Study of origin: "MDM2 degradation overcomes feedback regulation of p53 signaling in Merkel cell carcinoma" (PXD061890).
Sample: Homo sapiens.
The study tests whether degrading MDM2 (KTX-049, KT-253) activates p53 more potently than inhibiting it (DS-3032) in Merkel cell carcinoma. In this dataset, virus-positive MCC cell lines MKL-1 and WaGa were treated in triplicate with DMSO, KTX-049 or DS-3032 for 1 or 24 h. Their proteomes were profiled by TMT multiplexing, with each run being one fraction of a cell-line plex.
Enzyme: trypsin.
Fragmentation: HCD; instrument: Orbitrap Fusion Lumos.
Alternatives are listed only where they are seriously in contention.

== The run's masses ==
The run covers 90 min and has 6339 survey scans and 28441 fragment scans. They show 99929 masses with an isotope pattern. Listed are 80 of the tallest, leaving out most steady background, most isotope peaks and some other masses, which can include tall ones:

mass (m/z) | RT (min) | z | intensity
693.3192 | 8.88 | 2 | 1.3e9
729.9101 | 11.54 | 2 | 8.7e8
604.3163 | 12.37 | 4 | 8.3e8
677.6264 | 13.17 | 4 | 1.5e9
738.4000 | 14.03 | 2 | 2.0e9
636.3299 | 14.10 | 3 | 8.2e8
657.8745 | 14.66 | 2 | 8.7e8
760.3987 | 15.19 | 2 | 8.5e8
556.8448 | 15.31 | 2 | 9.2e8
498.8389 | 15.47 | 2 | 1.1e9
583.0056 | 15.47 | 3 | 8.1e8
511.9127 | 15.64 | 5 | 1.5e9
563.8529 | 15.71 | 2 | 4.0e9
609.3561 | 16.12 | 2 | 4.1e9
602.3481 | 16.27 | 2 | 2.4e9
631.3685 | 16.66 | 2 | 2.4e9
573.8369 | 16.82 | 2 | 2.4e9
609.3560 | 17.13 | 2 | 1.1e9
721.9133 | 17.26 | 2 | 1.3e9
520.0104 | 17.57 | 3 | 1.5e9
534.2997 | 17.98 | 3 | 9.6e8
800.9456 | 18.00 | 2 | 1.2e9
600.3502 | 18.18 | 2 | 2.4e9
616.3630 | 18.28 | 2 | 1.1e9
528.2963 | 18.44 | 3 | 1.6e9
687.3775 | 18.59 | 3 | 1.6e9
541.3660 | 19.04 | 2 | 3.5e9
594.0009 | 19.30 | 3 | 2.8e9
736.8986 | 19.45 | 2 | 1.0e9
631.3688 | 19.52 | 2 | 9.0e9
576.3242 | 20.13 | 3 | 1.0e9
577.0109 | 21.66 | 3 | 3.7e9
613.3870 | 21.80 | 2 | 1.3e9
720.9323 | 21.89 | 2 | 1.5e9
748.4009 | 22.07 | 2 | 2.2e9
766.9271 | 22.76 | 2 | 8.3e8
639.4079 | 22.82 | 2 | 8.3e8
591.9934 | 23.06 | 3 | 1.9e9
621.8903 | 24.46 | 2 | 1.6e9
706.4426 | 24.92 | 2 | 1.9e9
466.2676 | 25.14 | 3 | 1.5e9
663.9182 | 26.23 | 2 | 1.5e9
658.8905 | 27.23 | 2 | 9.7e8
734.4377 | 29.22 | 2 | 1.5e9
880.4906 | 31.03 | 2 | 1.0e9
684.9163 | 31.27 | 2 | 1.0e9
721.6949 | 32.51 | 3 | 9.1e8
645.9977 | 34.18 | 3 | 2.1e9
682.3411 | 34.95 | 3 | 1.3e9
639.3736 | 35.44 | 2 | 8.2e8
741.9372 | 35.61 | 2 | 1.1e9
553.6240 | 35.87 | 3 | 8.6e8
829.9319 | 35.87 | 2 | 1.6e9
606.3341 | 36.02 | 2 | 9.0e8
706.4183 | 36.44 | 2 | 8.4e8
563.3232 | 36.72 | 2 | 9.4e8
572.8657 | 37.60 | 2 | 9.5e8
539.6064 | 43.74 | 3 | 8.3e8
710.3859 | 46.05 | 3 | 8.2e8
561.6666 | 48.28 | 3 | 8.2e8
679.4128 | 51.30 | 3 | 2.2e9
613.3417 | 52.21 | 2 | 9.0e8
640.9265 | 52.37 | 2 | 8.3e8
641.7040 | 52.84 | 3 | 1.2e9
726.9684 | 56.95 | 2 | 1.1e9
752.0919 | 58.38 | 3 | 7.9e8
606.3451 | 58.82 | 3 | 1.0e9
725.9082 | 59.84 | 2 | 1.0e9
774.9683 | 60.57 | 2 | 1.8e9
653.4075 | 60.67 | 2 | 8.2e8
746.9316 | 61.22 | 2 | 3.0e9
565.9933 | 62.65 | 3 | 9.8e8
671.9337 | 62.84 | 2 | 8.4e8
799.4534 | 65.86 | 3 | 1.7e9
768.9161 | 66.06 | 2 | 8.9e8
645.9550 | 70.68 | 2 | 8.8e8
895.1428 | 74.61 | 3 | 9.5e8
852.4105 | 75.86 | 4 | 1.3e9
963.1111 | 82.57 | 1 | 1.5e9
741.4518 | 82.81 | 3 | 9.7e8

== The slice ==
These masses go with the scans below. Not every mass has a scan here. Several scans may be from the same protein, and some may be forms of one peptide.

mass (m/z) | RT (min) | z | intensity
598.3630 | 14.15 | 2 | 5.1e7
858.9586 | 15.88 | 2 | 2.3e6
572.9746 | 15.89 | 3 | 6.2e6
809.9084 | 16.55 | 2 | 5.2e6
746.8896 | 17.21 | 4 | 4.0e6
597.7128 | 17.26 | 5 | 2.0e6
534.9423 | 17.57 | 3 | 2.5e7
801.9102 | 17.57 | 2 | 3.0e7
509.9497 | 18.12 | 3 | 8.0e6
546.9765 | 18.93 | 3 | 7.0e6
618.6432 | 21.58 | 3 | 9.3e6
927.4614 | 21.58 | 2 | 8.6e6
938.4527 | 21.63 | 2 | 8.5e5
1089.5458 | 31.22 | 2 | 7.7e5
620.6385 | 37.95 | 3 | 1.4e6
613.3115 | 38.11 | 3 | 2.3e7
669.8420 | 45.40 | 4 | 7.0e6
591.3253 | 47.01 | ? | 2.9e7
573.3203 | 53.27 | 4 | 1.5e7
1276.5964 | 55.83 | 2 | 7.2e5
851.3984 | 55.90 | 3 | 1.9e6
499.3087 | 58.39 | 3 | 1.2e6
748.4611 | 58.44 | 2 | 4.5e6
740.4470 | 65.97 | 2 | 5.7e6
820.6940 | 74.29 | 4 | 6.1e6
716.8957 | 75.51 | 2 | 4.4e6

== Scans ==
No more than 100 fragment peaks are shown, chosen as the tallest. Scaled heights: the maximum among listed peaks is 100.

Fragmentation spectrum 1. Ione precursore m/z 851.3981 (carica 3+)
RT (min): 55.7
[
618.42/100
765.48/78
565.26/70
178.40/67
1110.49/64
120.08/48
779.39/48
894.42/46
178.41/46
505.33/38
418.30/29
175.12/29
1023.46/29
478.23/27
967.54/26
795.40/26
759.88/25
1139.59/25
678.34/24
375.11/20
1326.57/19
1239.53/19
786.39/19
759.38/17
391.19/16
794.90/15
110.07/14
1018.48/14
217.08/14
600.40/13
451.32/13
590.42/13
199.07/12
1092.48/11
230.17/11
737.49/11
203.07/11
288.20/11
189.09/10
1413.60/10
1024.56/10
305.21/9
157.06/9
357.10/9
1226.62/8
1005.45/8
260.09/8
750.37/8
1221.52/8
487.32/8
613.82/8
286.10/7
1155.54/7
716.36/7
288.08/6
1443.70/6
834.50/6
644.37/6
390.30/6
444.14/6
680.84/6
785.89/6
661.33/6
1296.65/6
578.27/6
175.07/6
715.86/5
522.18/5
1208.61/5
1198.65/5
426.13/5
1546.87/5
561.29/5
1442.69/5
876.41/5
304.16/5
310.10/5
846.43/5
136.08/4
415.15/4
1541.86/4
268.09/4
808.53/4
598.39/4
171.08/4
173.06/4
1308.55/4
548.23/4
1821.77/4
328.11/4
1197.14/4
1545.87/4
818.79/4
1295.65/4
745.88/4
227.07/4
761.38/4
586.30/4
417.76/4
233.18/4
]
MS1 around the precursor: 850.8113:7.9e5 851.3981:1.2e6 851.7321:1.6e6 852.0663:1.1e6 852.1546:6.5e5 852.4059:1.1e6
Peptide matches:
* [TMTpro]-LSLFSDGDSSESEDTLSSSER: very high
Assigned peaks: F immonium at 120.08; internal SS-H2O at 157.06; internal DG at 173.06; internal SS at 175.07; y1 at 175.12; internal SE-CO at 189.09; internal SE-H2O at 199.07; internal SD at 203.07; internal SE at 217.08; internal SDG at 260.09; internal DGD at 288.08; y2 at 304.16; tag ion at 305.21; internal SDGD at 375.11; a1 at 390.30; y3 at 391.19; b1 at 418.30; y4 at 478.23; b2-H2O at 487.32; b2 at 505.33; y5-NH3 at 548.23; y5 at 565.26; a3 at 590.42; b3-H2O at 600.40; b3 at 618.42; y6 at 678.34; a4 at 737.49; y7-H2O at 761.38; b4 at 765.48; y7 at 779.39; b5-H2O at 834.50; y8-H2O at 876.41; y8 at 894.42; b6 at 967.54; y9-H2O at 1005.45; y9 at 1023.46; b7 at 1024.56; y10-H2O at 1092.48; y10 at 1110.49; b8 at 1139.59; b9-H2O at 1208.61; y11-H2O at 1221.52; b9 at 1226.62; y11 at 1239.53; b10-H2O at 1295.65; b10-H2O isotope at 1296.65; y12-H2O at 1308.55; y12 at 1326.57; y13 at 1413.60; b11 at 1442.69; b11 isotope at 1443.70

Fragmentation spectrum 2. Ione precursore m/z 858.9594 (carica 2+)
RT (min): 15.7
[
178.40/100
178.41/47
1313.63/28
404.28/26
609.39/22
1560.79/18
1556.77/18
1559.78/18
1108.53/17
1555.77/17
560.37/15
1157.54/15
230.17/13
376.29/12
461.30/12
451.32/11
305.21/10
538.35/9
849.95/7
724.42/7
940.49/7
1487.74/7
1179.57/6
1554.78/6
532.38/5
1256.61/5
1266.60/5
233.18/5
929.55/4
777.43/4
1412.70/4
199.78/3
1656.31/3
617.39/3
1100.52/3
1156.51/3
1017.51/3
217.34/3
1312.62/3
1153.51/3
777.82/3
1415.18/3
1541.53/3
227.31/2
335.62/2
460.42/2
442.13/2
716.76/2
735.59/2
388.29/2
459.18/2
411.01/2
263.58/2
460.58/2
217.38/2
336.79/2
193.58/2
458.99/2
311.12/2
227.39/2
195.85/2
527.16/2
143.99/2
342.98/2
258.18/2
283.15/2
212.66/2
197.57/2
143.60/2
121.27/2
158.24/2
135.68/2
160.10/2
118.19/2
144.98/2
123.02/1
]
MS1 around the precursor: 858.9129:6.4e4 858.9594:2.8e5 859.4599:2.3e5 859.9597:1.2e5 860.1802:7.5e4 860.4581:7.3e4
Peptide matches:
* [TMTpro]-VGVGC[Carbamidomethyl]SEDASK[TMTpro]: very high
Assigned peaks: tag ion at 305.21; a1 at 376.29; b1 at 404.28; y1 at 451.32; b2 at 461.30; a3 at 532.38; y2 at 538.35; b3 at 560.37; y3 at 609.39; b4 at 617.39; y4 at 724.42; b5 at 777.43; p-H2O++ at 849.95; y6 at 940.49; y7 at 1100.52; b8 at 1108.53; y8 at 1157.54; b9 at 1179.57; y9 at 1256.61; b10 at 1266.60; y10 at 1313.63

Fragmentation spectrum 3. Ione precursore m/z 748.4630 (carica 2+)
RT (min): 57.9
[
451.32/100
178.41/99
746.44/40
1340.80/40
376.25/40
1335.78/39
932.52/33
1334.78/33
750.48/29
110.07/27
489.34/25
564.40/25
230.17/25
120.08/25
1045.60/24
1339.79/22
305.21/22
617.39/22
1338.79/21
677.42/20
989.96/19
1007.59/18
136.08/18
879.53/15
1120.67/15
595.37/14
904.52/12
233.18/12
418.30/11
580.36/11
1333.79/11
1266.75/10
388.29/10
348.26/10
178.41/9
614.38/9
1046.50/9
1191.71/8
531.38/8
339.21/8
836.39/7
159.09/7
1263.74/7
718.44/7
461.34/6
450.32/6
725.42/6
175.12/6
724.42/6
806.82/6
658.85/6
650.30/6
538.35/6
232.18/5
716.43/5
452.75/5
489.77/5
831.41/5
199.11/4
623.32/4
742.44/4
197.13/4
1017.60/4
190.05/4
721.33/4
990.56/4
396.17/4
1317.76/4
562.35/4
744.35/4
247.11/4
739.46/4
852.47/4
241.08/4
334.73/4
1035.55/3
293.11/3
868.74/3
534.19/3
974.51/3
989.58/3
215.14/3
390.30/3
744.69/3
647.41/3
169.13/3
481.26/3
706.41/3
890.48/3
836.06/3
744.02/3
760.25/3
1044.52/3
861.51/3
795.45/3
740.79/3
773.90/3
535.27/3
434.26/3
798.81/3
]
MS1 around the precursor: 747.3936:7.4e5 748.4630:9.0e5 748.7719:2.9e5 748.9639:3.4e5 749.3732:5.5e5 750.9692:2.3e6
Peptide matches:
* [TMTpro]-AIQEWLK[TMTpro]: very high
Assigned peaks: W immonium at 159.09; tag ion at 305.21; a1 at 348.26; b1 at 376.25; y1 at 451.32; a2 at 461.34; b2 at 489.34; y2 at 564.40; b3 at 617.39; a4 at 718.44; p-H2O++ at 739.46; b4 at 746.44; y3 at 750.48; y4-H2O at 861.51; y4 at 879.53; a5 at 904.52; b5 at 932.52; y5-H2O at 989.58; y5-NH3 at 990.56; y5 at 1007.59; a6 at 1017.60; b6 at 1045.60; y6 at 1120.67

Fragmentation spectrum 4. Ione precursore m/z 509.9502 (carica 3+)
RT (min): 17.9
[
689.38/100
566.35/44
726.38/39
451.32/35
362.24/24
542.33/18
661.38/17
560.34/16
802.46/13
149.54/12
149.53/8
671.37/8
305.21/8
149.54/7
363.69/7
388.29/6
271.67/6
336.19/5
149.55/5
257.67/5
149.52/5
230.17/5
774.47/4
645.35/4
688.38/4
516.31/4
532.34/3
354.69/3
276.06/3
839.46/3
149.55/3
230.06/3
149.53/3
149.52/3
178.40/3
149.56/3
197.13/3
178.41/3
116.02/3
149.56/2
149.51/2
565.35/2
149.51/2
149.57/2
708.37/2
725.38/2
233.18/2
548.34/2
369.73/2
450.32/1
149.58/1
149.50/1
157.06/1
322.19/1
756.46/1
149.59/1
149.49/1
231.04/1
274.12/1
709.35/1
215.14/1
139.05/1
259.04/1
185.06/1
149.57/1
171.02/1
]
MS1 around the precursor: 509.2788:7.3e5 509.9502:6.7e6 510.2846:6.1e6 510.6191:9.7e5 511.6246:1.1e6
Peptide matches:
* [TMTpro]-GPTEIC[Carbamidomethyl]DK[TMTpro]: very high
Assigned peaks: internal IC[Carbamidomethyl] at 274.12; internal C[Carbamidomethyl]D at 276.06; tag ion at 305.21; y3-H2O++ at 354.69; b1 at 362.24; y3++ at 363.69; y1 at 451.32; a3 at 532.34; b3-H2O at 542.33; y2-H2O at 548.34; b3 at 560.34; y2 at 566.35; a4 at 661.38; b4-H2O at 671.37; b4 at 689.38; y3-H2O at 708.37; y3-NH3 at 709.35; y3 at 726.38; a5 at 774.47; b5 at 802.46; y4 at 839.46

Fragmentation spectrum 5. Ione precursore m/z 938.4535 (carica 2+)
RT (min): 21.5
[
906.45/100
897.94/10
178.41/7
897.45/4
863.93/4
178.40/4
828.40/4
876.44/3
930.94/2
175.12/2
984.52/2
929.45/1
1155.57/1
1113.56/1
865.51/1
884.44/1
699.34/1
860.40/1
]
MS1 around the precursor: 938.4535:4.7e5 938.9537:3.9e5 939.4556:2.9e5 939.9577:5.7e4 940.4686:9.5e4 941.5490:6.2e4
Peptide matches:
* [TMTpro]-GWEEGVAQM[Oxidation]SVGQR with a sodium ion in place of a proton (+21.982 Da) (unlocalised): very low
Assigned peaks: y1 at 175.12; b3 at 699.34; b4 at 828.40; p-CH4SO++ at 906.45; p-H2O++ at 929.45; y10-CH4SO at 984.52; y11-CH4SO at 1113.56

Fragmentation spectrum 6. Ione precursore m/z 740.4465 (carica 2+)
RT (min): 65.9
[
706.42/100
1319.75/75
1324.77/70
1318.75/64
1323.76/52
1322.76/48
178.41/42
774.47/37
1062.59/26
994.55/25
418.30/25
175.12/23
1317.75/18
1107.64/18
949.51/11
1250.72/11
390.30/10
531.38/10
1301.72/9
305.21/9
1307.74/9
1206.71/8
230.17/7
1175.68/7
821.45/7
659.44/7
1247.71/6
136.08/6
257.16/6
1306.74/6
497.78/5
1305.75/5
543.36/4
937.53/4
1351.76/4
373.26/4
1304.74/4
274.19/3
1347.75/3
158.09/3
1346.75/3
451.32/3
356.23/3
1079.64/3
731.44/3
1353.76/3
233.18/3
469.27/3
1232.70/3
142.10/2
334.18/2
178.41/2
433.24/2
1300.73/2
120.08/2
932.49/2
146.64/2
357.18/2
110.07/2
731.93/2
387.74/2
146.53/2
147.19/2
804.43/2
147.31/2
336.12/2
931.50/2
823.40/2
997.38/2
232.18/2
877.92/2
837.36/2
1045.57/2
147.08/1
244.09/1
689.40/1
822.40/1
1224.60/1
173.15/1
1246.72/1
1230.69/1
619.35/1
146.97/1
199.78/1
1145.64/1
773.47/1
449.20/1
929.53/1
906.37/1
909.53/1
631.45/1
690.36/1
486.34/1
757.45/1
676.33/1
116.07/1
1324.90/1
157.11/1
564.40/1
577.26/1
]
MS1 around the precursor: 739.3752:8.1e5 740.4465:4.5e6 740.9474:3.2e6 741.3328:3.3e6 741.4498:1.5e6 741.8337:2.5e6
Peptide matches:
* [TMTpro]-LLQDYGLVVR: very high
Assigned peaks: Y immonium at 136.08; y1-H2O at 157.11; y1-NH3 at 158.09; y1 at 175.12; y2-NH3 at 257.16; y2 at 274.19; tag ion at 305.21; internal YGL at 334.18; internal DYG at 336.12; y3-NH3 at 356.23; internal LQD at 357.18; y3 at 373.26; a1 at 390.30; b1 at 418.30; internal YGLV at 433.24; internal DYGL at 449.20; y4 at 486.34; b2 at 531.38; y5 at 543.36; a3 at 631.45; b3 at 659.44; y6-NH3 at 689.40; y6 at 706.42; p-H2O++ at 731.44; p-NH3++ at 731.93; b4-NH3 at 757.45; b4 at 774.47; y7-NH3 at 804.43; y7 at 821.45; a5 at 909.53; y8-H2O at 931.50; y8-NH3 at 932.49; b5 at 937.53; y8 at 949.51; b6 at 994.55; y9-NH3 at 1045.57; y9 at 1062.59; a7 at 1079.64; b7 at 1107.64; b8 at 1206.71

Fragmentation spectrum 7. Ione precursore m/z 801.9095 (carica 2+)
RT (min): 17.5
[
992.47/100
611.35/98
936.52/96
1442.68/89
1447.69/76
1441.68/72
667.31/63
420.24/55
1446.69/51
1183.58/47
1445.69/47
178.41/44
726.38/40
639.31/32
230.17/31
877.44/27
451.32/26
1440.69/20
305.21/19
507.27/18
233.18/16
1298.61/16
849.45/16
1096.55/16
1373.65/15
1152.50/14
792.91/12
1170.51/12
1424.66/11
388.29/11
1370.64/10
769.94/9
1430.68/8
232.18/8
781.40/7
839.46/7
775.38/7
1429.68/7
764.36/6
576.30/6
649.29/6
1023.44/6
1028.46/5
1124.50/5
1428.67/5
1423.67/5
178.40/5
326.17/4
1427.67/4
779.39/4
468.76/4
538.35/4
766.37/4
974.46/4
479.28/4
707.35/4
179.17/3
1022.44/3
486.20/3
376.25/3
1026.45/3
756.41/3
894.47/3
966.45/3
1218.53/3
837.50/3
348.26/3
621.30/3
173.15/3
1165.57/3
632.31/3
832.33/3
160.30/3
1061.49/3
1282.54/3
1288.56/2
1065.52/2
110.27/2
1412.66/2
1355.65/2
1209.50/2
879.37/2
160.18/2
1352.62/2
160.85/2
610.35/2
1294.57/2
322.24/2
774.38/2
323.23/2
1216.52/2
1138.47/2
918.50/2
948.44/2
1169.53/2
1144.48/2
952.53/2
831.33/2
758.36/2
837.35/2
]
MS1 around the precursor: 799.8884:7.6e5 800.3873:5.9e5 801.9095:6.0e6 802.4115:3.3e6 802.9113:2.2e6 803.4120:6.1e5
Peptide matches:
* [TMTpro]-DSC[Carbamidomethyl]PLDC[Carbamidomethyl]K[TMTpro]: very high
Assigned peaks: tag ion at 305.21; internal PLD at 326.17; b1 at 420.24; y1 at 451.32; y5++ at 468.76; a2 at 479.28; internal C[Carbamidomethyl]PLD at 486.20; b2 at 507.27; y2 at 611.35; a3 at 639.31; b3-H2O at 649.29; b3 at 667.31; y3 at 726.38; b4 at 764.36; p-H2O++ at 792.91; y4 at 839.46; a5 at 849.45; b5 at 877.44; y5-H2O at 918.50; y5 at 936.52; b6-H2O at 974.46; b6 at 992.47; y6 at 1096.55; a7 at 1124.50; b7 at 1152.50; y7-H2O at 1165.57; y7 at 1183.58

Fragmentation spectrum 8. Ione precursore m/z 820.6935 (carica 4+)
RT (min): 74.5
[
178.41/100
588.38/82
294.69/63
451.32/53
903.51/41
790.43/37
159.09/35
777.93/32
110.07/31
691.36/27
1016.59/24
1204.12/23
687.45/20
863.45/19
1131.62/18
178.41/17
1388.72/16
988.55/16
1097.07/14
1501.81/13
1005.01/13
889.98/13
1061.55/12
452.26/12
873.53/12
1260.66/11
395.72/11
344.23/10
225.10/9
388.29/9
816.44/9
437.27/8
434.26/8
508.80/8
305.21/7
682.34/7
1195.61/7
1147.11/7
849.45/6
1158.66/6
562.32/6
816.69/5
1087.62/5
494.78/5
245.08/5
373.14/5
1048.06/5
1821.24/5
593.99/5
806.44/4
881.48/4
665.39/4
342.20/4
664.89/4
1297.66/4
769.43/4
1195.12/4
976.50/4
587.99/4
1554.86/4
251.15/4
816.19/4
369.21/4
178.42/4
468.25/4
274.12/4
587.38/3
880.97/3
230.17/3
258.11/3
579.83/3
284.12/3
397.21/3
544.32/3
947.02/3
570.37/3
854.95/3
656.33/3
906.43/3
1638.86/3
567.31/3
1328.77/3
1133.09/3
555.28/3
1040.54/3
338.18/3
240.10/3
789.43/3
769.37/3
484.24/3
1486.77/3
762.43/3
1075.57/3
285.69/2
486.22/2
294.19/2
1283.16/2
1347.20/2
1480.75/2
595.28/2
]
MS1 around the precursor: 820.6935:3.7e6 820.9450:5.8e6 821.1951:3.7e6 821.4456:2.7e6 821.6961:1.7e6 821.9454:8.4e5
Peptide matches:
* [TMTpro]-EQEVLIDEQLHSPEGLAVDWVHK[TMTpro]: very high
Assigned peaks: H immonium at 110.07; W immonium at 159.09; internal HS at 225.10; internal QE-H2O at 240.10; internal DE at 245.08; internal LH at 251.15; internal QE at 258.11; internal PEG at 284.12; y2++ at 294.69; tag ion at 305.21; internal LHS at 338.18; internal EVL at 342.20; y3++ at 344.23; internal DEQ at 373.14; internal PEGL at 397.21; b1 at 434.26; y4++ at 437.27; y1 at 451.32; internal PEGLA at 468.25; internal IDEQ at 486.22; y5++ at 494.78; y6++ at 544.32; b2 at 562.32; internal PEGLAV at 567.31; y2-H2O at 570.37; y7++ at 579.83; y2 at 588.38; y9++ at 664.89; y9++ isotope at 665.39; y3 at 687.45; b3 at 691.36; a4 at 762.43; y11++ at 777.93; b4 at 790.43; p-H2O++++ at 816.19; p-NH3++++ at 816.44; p-NH3++++ isotope at 816.69; b12-NH3++ at 854.95; b12++ at 863.45; y4 at 873.53; y13-H2O++ at 880.97; y13-H2O++ isotope at 881.48; y13++ at 889.98; b5 at 903.51; b14++ at 976.50; y5 at 988.55; b15++ at 1005.01; b6 at 1016.59; b16++ at 1061.55; y6 at 1087.62; b17++ at 1097.07; b7 at 1131.62; y7 at 1158.66; b19-H2O++ at 1195.12; b19-NH3++ at 1195.61; b19++ at 1204.12; b8 at 1260.66; y9 at 1328.77; b9 at 1388.72; b10 at 1501.81; y11 at 1554.86; b11 at 1638.86

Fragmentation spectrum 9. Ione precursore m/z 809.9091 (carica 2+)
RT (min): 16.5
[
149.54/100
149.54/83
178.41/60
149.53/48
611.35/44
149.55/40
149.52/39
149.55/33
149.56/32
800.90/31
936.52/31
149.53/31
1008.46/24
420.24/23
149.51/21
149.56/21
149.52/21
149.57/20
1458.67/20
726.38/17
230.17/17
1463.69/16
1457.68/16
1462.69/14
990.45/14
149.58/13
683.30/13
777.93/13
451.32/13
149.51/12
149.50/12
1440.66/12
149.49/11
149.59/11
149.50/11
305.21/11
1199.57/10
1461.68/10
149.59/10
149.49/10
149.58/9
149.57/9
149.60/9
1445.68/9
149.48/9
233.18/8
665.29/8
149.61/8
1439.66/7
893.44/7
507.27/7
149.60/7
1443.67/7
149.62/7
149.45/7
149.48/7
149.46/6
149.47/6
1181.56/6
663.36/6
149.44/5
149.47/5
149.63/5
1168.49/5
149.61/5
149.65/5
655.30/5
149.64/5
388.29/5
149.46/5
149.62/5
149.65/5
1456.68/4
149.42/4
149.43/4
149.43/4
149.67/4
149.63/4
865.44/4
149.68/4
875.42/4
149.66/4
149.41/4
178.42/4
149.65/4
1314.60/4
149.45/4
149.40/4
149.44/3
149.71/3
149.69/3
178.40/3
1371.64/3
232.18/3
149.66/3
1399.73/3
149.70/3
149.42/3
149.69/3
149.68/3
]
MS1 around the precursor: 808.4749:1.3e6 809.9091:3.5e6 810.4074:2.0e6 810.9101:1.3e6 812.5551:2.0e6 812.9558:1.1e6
Peptide matches: not identified

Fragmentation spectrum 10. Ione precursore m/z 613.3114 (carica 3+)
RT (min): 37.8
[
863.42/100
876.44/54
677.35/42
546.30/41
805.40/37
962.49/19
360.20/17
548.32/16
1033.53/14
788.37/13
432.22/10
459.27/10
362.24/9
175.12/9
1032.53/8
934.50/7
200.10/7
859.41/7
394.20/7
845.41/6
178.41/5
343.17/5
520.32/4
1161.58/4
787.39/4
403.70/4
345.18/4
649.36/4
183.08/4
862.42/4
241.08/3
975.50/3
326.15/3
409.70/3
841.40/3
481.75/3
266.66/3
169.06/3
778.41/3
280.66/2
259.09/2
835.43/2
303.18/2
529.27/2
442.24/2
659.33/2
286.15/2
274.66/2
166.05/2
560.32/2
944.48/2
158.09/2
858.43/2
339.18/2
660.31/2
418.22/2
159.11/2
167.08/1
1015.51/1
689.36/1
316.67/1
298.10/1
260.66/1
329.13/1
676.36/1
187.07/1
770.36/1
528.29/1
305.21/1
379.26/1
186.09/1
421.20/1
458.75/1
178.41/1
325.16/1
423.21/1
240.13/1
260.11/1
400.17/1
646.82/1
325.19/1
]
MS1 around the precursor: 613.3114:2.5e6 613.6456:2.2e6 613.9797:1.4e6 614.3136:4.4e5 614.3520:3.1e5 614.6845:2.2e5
Peptide matches:
* [TMTpro]-GWEEGVAQMSVGQR: very high
Assigned peaks: y1-NH3 at 158.09; internal EG-H2O at 169.06; y1 at 175.12; internal GQ at 186.09; internal EG at 187.07; internal AQ at 200.10; internal EE-H2O at 241.08; internal EE at 259.09; internal QM at 260.11; y2-NH3 at 286.15; y2 at 303.18; tag ion at 305.21; y3-NH3 at 343.17; y3 at 360.20; b1 at 362.24; y7-H2O++ at 394.20; y4-NH3 at 442.24; y4 at 459.27; a2 at 520.32; y5-H2O at 528.29; y5-NH3 at 529.27; y5 at 546.30; b2 at 548.32; a3 at 649.36; y6-H2O at 659.33; y6-NH3 at 660.31; y7-H2O at 787.39; y7-NH3 at 788.37; y7 at 805.40; a5 at 835.43; b5-H2O at 845.41; y8-H2O at 858.43; y8-NH3 at 859.41; b5 at 863.42; y8 at 876.44; a6 at 934.50; b6-H2O at 944.48; b6 at 962.49; y9 at 975.50; y10 at 1032.53; b7 at 1033.53; b8 at 1161.58

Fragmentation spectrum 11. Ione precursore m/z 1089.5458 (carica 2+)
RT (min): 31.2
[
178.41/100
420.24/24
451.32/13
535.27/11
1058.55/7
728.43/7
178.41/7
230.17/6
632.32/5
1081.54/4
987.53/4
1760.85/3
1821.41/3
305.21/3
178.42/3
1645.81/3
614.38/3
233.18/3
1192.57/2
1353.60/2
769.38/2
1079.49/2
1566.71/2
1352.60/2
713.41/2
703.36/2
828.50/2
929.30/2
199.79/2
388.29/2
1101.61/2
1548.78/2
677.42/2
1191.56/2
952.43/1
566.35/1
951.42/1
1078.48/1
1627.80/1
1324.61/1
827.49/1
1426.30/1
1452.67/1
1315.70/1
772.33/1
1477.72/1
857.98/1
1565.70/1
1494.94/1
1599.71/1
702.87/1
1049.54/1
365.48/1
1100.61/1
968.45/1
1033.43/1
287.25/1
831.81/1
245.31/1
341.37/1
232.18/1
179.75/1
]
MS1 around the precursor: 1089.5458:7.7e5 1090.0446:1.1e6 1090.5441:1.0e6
Peptide matches:
* [TMTpro]-DPDAC[Carbamidomethyl]SQIC[Carbamidomethyl]VNYK[TMTpro]: very high
Assigned peaks: tag ion at 305.21; b1 at 420.24; y1 at 451.32; y2 at 614.38; b3 at 632.32; b4 at 703.36; y3 at 728.43; y4 at 827.49; y5 at 987.53; b7 at 1078.48; y6 at 1100.61; b8 at 1191.56; y8 at 1315.70

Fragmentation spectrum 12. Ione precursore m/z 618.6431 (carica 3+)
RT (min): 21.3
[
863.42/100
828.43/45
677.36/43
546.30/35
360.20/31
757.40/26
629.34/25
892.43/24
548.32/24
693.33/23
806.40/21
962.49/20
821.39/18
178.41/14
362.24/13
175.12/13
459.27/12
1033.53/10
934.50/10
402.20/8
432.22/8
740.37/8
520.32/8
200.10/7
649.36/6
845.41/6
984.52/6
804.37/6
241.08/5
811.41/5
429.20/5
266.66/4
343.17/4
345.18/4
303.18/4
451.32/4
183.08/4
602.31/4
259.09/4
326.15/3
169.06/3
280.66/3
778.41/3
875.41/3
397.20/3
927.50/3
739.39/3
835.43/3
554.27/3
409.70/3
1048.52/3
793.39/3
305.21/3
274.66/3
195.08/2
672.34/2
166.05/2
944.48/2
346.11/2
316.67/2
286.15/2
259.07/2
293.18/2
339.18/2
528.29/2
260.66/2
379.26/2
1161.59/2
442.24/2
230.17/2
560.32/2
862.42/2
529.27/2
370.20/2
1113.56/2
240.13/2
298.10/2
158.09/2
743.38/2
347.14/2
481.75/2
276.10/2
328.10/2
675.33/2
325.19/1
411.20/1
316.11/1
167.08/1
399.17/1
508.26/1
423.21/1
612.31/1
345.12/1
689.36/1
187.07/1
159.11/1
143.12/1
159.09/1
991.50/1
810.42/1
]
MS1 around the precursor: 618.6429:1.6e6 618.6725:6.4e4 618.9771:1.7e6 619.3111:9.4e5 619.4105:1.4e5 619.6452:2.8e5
Against scan 10, the neutral mass is about 16.00 Da heavier. Recurring here: scan 10's b6, b7, b8, y1, y2, y3, y4 and y5. Moved by the same mass: that scan's y7 to 821.39, y8 to 892.43, y9 to 991.50, y10 to 1048.52.
Peptide matches:
* [TMTpro]-GWEEGVAQM[Oxidation]SVGQR: very high
Assigned peaks: y1-NH3 at 158.09; W immonium at 159.09; internal EG-H2O at 169.06; y1 at 175.12; internal EG at 187.07; internal AQ at 200.10; internal EE-H2O at 241.08; internal EE at 259.09; internal QM[Oxidation] at 276.10; y2-NH3 at 286.15; internal EEG-H2O at 298.10; y2 at 303.18; tag ion at 305.21; internal EEG at 316.11; y3-NH3 at 343.17; internal AQM[Oxidation] at 347.14; y3 at 360.20; b1 at 362.24; y7-H2O++ at 402.20; y7++ at 411.20; y4-NH3 at 442.24; y4 at 459.27; a2 at 520.32; y5-H2O at 528.29; y5-NH3 at 529.27; y5 at 546.30; b2 at 548.32; y6-CH4SO at 629.34; a3 at 649.36; y6-H2O at 675.33; b3 at 677.36; y6 at 693.33; y7-CH4SO at 757.40; a4 at 778.41; y7-NH3 at 804.37; b4 at 806.40; y7 at 821.39; y8-CH4SO at 828.43; a5 at 835.43; b5-H2O at 845.41; b5 at 863.42; y8-NH3 at 875.41; y8 at 892.43; y9-CH4SO at 927.50; a6 at 934.50; b6-H2O at 944.48; b6 at 962.49; y10-CH4SO at 984.52; y9 at 991.50; b7 at 1033.53; y10 at 1048.52; y11-CH4SO at 1113.56; b8 at 1161.59

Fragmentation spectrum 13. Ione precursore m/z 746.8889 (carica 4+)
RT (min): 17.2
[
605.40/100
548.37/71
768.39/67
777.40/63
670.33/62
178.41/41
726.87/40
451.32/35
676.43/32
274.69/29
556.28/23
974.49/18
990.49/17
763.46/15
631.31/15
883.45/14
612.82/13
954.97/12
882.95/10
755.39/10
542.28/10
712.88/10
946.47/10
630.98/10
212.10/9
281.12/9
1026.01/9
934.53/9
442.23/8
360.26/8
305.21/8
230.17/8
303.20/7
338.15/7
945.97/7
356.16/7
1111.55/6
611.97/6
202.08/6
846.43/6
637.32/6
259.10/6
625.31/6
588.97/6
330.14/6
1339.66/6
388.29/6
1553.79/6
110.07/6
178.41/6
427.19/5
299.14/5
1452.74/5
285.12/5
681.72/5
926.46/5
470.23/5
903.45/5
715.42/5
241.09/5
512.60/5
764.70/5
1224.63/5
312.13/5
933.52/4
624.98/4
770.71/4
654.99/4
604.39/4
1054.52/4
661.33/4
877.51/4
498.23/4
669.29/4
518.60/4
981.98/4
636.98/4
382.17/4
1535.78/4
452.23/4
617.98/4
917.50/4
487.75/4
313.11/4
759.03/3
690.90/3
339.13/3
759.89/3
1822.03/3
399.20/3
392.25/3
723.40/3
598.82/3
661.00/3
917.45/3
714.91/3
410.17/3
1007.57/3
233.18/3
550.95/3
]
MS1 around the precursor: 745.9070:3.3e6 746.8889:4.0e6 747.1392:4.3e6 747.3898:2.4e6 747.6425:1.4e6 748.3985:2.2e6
Peptide matches:
* [TMTpro]-SHTSEGAHLDITPNSGAAGNSAGPK[TMTpro]: very high
Assigned peaks: H immonium at 110.07; internal NS at 202.08; internal PN at 212.10; internal NSG-H2O at 241.09; internal NSG at 259.10; y2++ at 274.69; internal PNS-H2O at 281.12; internal PNS at 299.14; y3++ at 303.20; tag ion at 305.21; internal NSGA at 330.14; internal PNSG at 356.16; b1 at 392.25; internal PNSGA at 427.19; y1 at 451.32; b6++ at 452.23; b7++ at 487.75; internal PNSGAA at 498.23; b12+++ at 518.60; y2 at 548.37; b13+++ at 550.95; b8++ at 556.28; b14+++ at 588.97; y3 at 605.40; b9++ at 612.82; b15+++ at 617.98; b16+++ at 636.98; b16+++ isotope at 637.32; b10-H2O++ at 661.33; b10++ at 670.33; y4 at 676.43; b11++ at 726.87; y5 at 763.46; b12-H2O++ at 768.39; b12++ at 777.40; b5 at 846.43; y6 at 877.51; b14++ at 882.95; b14++ isotope at 883.45; b6 at 903.45; b15-H2O++ at 917.45; y7-NH3 at 917.50; b15++ at 926.46; y7 at 934.53; b16-H2O++ at 945.97; b16-H2O++ isotope at 946.47; b16++ at 954.97; b7 at 974.49; b17-NH3++ at 981.98; b17++ at 990.49; b18++ at 1026.01; b19++ at 1054.52; b8 at 1111.55; b9 at 1224.63; b10 at 1339.66; b11 at 1452.74; b12-H2O at 1535.78; b12 at 1553.79

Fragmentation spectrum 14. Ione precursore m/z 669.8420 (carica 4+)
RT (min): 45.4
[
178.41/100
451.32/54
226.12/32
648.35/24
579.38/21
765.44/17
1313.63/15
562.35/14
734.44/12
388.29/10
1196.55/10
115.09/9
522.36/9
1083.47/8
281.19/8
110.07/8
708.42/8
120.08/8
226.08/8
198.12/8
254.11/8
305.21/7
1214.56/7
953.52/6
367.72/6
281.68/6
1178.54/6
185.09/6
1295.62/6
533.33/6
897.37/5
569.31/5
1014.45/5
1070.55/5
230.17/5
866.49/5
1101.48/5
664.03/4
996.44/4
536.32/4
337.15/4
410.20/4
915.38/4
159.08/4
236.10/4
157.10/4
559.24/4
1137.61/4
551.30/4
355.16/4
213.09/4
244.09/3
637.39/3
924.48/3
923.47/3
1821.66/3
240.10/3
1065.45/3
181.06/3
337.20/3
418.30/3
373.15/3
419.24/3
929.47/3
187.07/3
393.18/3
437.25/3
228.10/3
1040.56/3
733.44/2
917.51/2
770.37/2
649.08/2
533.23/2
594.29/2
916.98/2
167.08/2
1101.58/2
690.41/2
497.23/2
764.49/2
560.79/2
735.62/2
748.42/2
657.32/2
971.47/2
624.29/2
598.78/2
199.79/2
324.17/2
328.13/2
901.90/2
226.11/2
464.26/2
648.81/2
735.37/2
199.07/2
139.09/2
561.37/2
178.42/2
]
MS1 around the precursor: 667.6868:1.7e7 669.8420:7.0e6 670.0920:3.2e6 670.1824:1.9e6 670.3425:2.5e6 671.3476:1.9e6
Peptide matches: no peptide assigned

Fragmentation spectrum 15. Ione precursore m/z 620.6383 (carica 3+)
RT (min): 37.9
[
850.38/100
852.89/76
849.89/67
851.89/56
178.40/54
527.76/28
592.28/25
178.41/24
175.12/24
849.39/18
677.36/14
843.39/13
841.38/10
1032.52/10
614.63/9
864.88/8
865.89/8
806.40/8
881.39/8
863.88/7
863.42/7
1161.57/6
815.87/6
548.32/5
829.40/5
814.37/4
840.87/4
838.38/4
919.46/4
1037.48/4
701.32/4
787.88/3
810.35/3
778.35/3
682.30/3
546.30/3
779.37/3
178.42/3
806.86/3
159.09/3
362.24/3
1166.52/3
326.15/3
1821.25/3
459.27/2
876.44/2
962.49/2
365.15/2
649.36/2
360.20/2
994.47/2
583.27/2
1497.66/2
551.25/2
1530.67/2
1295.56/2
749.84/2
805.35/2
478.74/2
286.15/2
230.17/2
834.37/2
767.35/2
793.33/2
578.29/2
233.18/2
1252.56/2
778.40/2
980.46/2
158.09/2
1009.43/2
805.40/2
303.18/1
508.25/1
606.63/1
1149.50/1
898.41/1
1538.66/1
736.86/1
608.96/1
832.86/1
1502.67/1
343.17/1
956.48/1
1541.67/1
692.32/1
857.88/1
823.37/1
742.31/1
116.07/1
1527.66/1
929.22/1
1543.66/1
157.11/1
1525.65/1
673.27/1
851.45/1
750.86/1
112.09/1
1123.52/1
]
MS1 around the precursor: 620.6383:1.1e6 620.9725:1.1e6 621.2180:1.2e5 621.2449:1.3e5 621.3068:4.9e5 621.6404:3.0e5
Peptide matches: unidentified

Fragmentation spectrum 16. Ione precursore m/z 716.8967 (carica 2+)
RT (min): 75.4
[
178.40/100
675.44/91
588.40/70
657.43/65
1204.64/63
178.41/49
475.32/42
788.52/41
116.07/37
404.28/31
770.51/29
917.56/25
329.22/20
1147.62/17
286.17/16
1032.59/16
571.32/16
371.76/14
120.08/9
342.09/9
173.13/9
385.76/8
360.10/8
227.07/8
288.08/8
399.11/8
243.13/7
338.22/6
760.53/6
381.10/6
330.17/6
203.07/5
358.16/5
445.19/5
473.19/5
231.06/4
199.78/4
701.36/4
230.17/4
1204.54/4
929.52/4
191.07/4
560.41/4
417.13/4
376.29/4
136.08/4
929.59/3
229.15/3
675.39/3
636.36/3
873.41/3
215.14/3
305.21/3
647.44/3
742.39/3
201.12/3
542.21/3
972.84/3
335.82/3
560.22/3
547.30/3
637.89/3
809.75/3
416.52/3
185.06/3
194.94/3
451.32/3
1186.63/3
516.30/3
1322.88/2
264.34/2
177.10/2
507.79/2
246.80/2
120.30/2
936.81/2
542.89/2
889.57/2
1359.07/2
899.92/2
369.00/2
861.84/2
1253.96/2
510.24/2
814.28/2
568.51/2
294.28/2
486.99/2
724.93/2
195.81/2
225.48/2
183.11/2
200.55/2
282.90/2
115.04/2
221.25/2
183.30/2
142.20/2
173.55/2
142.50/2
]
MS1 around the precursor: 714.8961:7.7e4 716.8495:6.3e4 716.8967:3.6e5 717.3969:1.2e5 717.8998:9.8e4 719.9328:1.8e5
Peptide matches:
* [TMTpro]-VALSLEDDGLP: very high
Assigned peaks: y1 at 116.07; internal LS-CO at 173.13; internal LS-H2O at 183.11; internal LS at 201.12; internal DD-CO at 203.07; internal LE-CO at 215.14; y2 at 229.15; internal DD at 231.06; internal LE at 243.13; internal DDG at 288.08; tag ion at 305.21; internal SLE at 330.17; internal EDD-H2O at 342.09; internal LED at 358.16; internal EDD at 360.10; a1 at 376.29; b1 at 404.28; internal EDDG at 417.13; internal SLED at 445.19; internal LEDD at 473.19; b2 at 475.32; a3 at 560.41; b3 at 588.40; a4 at 647.44; b4-H2O at 657.43; b4 at 675.44; a5 at 760.53; b5-H2O at 770.51; b5 at 788.52; a6 at 889.57; b6 at 917.56; b7 at 1032.59; b8 at 1147.62; b9-H2O at 1186.63; b9 at 1204.64

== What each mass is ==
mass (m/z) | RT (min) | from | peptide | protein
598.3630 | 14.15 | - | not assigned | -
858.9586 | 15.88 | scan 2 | [TMTpro]-VGVGC[Carbamidomethyl]SEDASK[TMTpro] | EXD2
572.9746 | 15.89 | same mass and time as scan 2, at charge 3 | [TMTpro]-VGVGC[Carbamidomethyl]SEDASK[TMTpro] | EXD2
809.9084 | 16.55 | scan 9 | not assigned | -
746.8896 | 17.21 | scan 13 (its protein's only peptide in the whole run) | [TMTpro]-SHTSEGAHLDITPNSGAAGNSAGPK[TMTpro] | NDRG1 (rests on one peptide)
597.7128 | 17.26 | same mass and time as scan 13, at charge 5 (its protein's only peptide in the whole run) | [TMTpro]-SHTSEGAHLDITPNSGAAGNSAGPK[TMTpro] | NDRG1 (rests on one peptide)
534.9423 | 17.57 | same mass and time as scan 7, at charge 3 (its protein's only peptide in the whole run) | [TMTpro]-DSC[Carbamidomethyl]PLDC[Carbamidomethyl]K[TMTpro] | SRSF3 (rests on one peptide)
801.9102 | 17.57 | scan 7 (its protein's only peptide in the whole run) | [TMTpro]-DSC[Carbamidomethyl]PLDC[Carbamidomethyl]K[TMTpro] | SRSF3 (rests on one peptide)
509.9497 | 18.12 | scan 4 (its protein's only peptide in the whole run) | [TMTpro]-GPTEIC[Carbamidomethyl]DK[TMTpro] | C18orf32 (rests on one peptide)
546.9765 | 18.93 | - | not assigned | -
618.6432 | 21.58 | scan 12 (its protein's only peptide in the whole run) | [TMTpro]-GWEEGVAQM[Oxidation]SVGQR | FKBP1A (rests on one peptide)
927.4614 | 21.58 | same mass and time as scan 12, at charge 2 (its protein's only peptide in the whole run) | [TMTpro]-GWEEGVAQM[Oxidation]SVGQR | FKBP1A (rests on one peptide)
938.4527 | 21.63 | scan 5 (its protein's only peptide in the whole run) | [TMTpro]-GWEEGVAQM[Oxidation]SVGQR and a sodium ion in place of a proton (+21.982 Da), position not fixed by the fragments (only a guess) | FKBP1A, if the peptide is right (rests on one peptide)
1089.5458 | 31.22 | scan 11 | [TMTpro]-DPDAC[Carbamidomethyl]SQIC[Carbamidomethyl]VNYK[TMTpro] | LRP8
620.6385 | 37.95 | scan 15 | not assigned | -
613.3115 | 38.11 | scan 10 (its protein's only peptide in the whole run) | [TMTpro]-GWEEGVAQMSVGQR | FKBP1A (rests on one peptide)
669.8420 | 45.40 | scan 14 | not assigned | -
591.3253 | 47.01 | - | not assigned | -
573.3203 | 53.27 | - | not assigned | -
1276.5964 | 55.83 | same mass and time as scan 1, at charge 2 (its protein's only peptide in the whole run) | [TMTpro]-LSLFSDGDSSESEDTLSSSER | VRK3 (rests on one peptide)
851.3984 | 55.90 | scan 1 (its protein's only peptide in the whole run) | [TMTpro]-LSLFSDGDSSESEDTLSSSER | VRK3 (rests on one peptide)
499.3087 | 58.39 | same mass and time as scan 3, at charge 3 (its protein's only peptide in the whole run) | [TMTpro]-AIQEWLK[TMTpro] | TKFC (rests on one peptide)
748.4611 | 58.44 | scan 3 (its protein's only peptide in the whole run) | [TMTpro]-AIQEWLK[TMTpro] | TKFC (rests on one peptide)
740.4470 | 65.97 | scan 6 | [TMTpro]-LLQDYGLVVR | EXD2
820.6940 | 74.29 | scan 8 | [TMTpro]-EQEVLIDEQLHSPEGLAVDWVHK[TMTpro] | LRP8
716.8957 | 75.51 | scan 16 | [TMTpro]-VALSLEDDGLP | LRP8

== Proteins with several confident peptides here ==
- Scans 2 and 6: 2 peptides of Exonuclease 3'-5' domain-containing protein 2 (EXD2, Q9NVH0). These scans cover residues 164-184 of its 621 residues.
- Scans 8, 11 and 16: 3 peptides of Low-density lipoprotein receptor-related protein 8 (LRP8, Q14114). These scans cover residues 382-394, 487-509 and 953-963 of its 963 residues.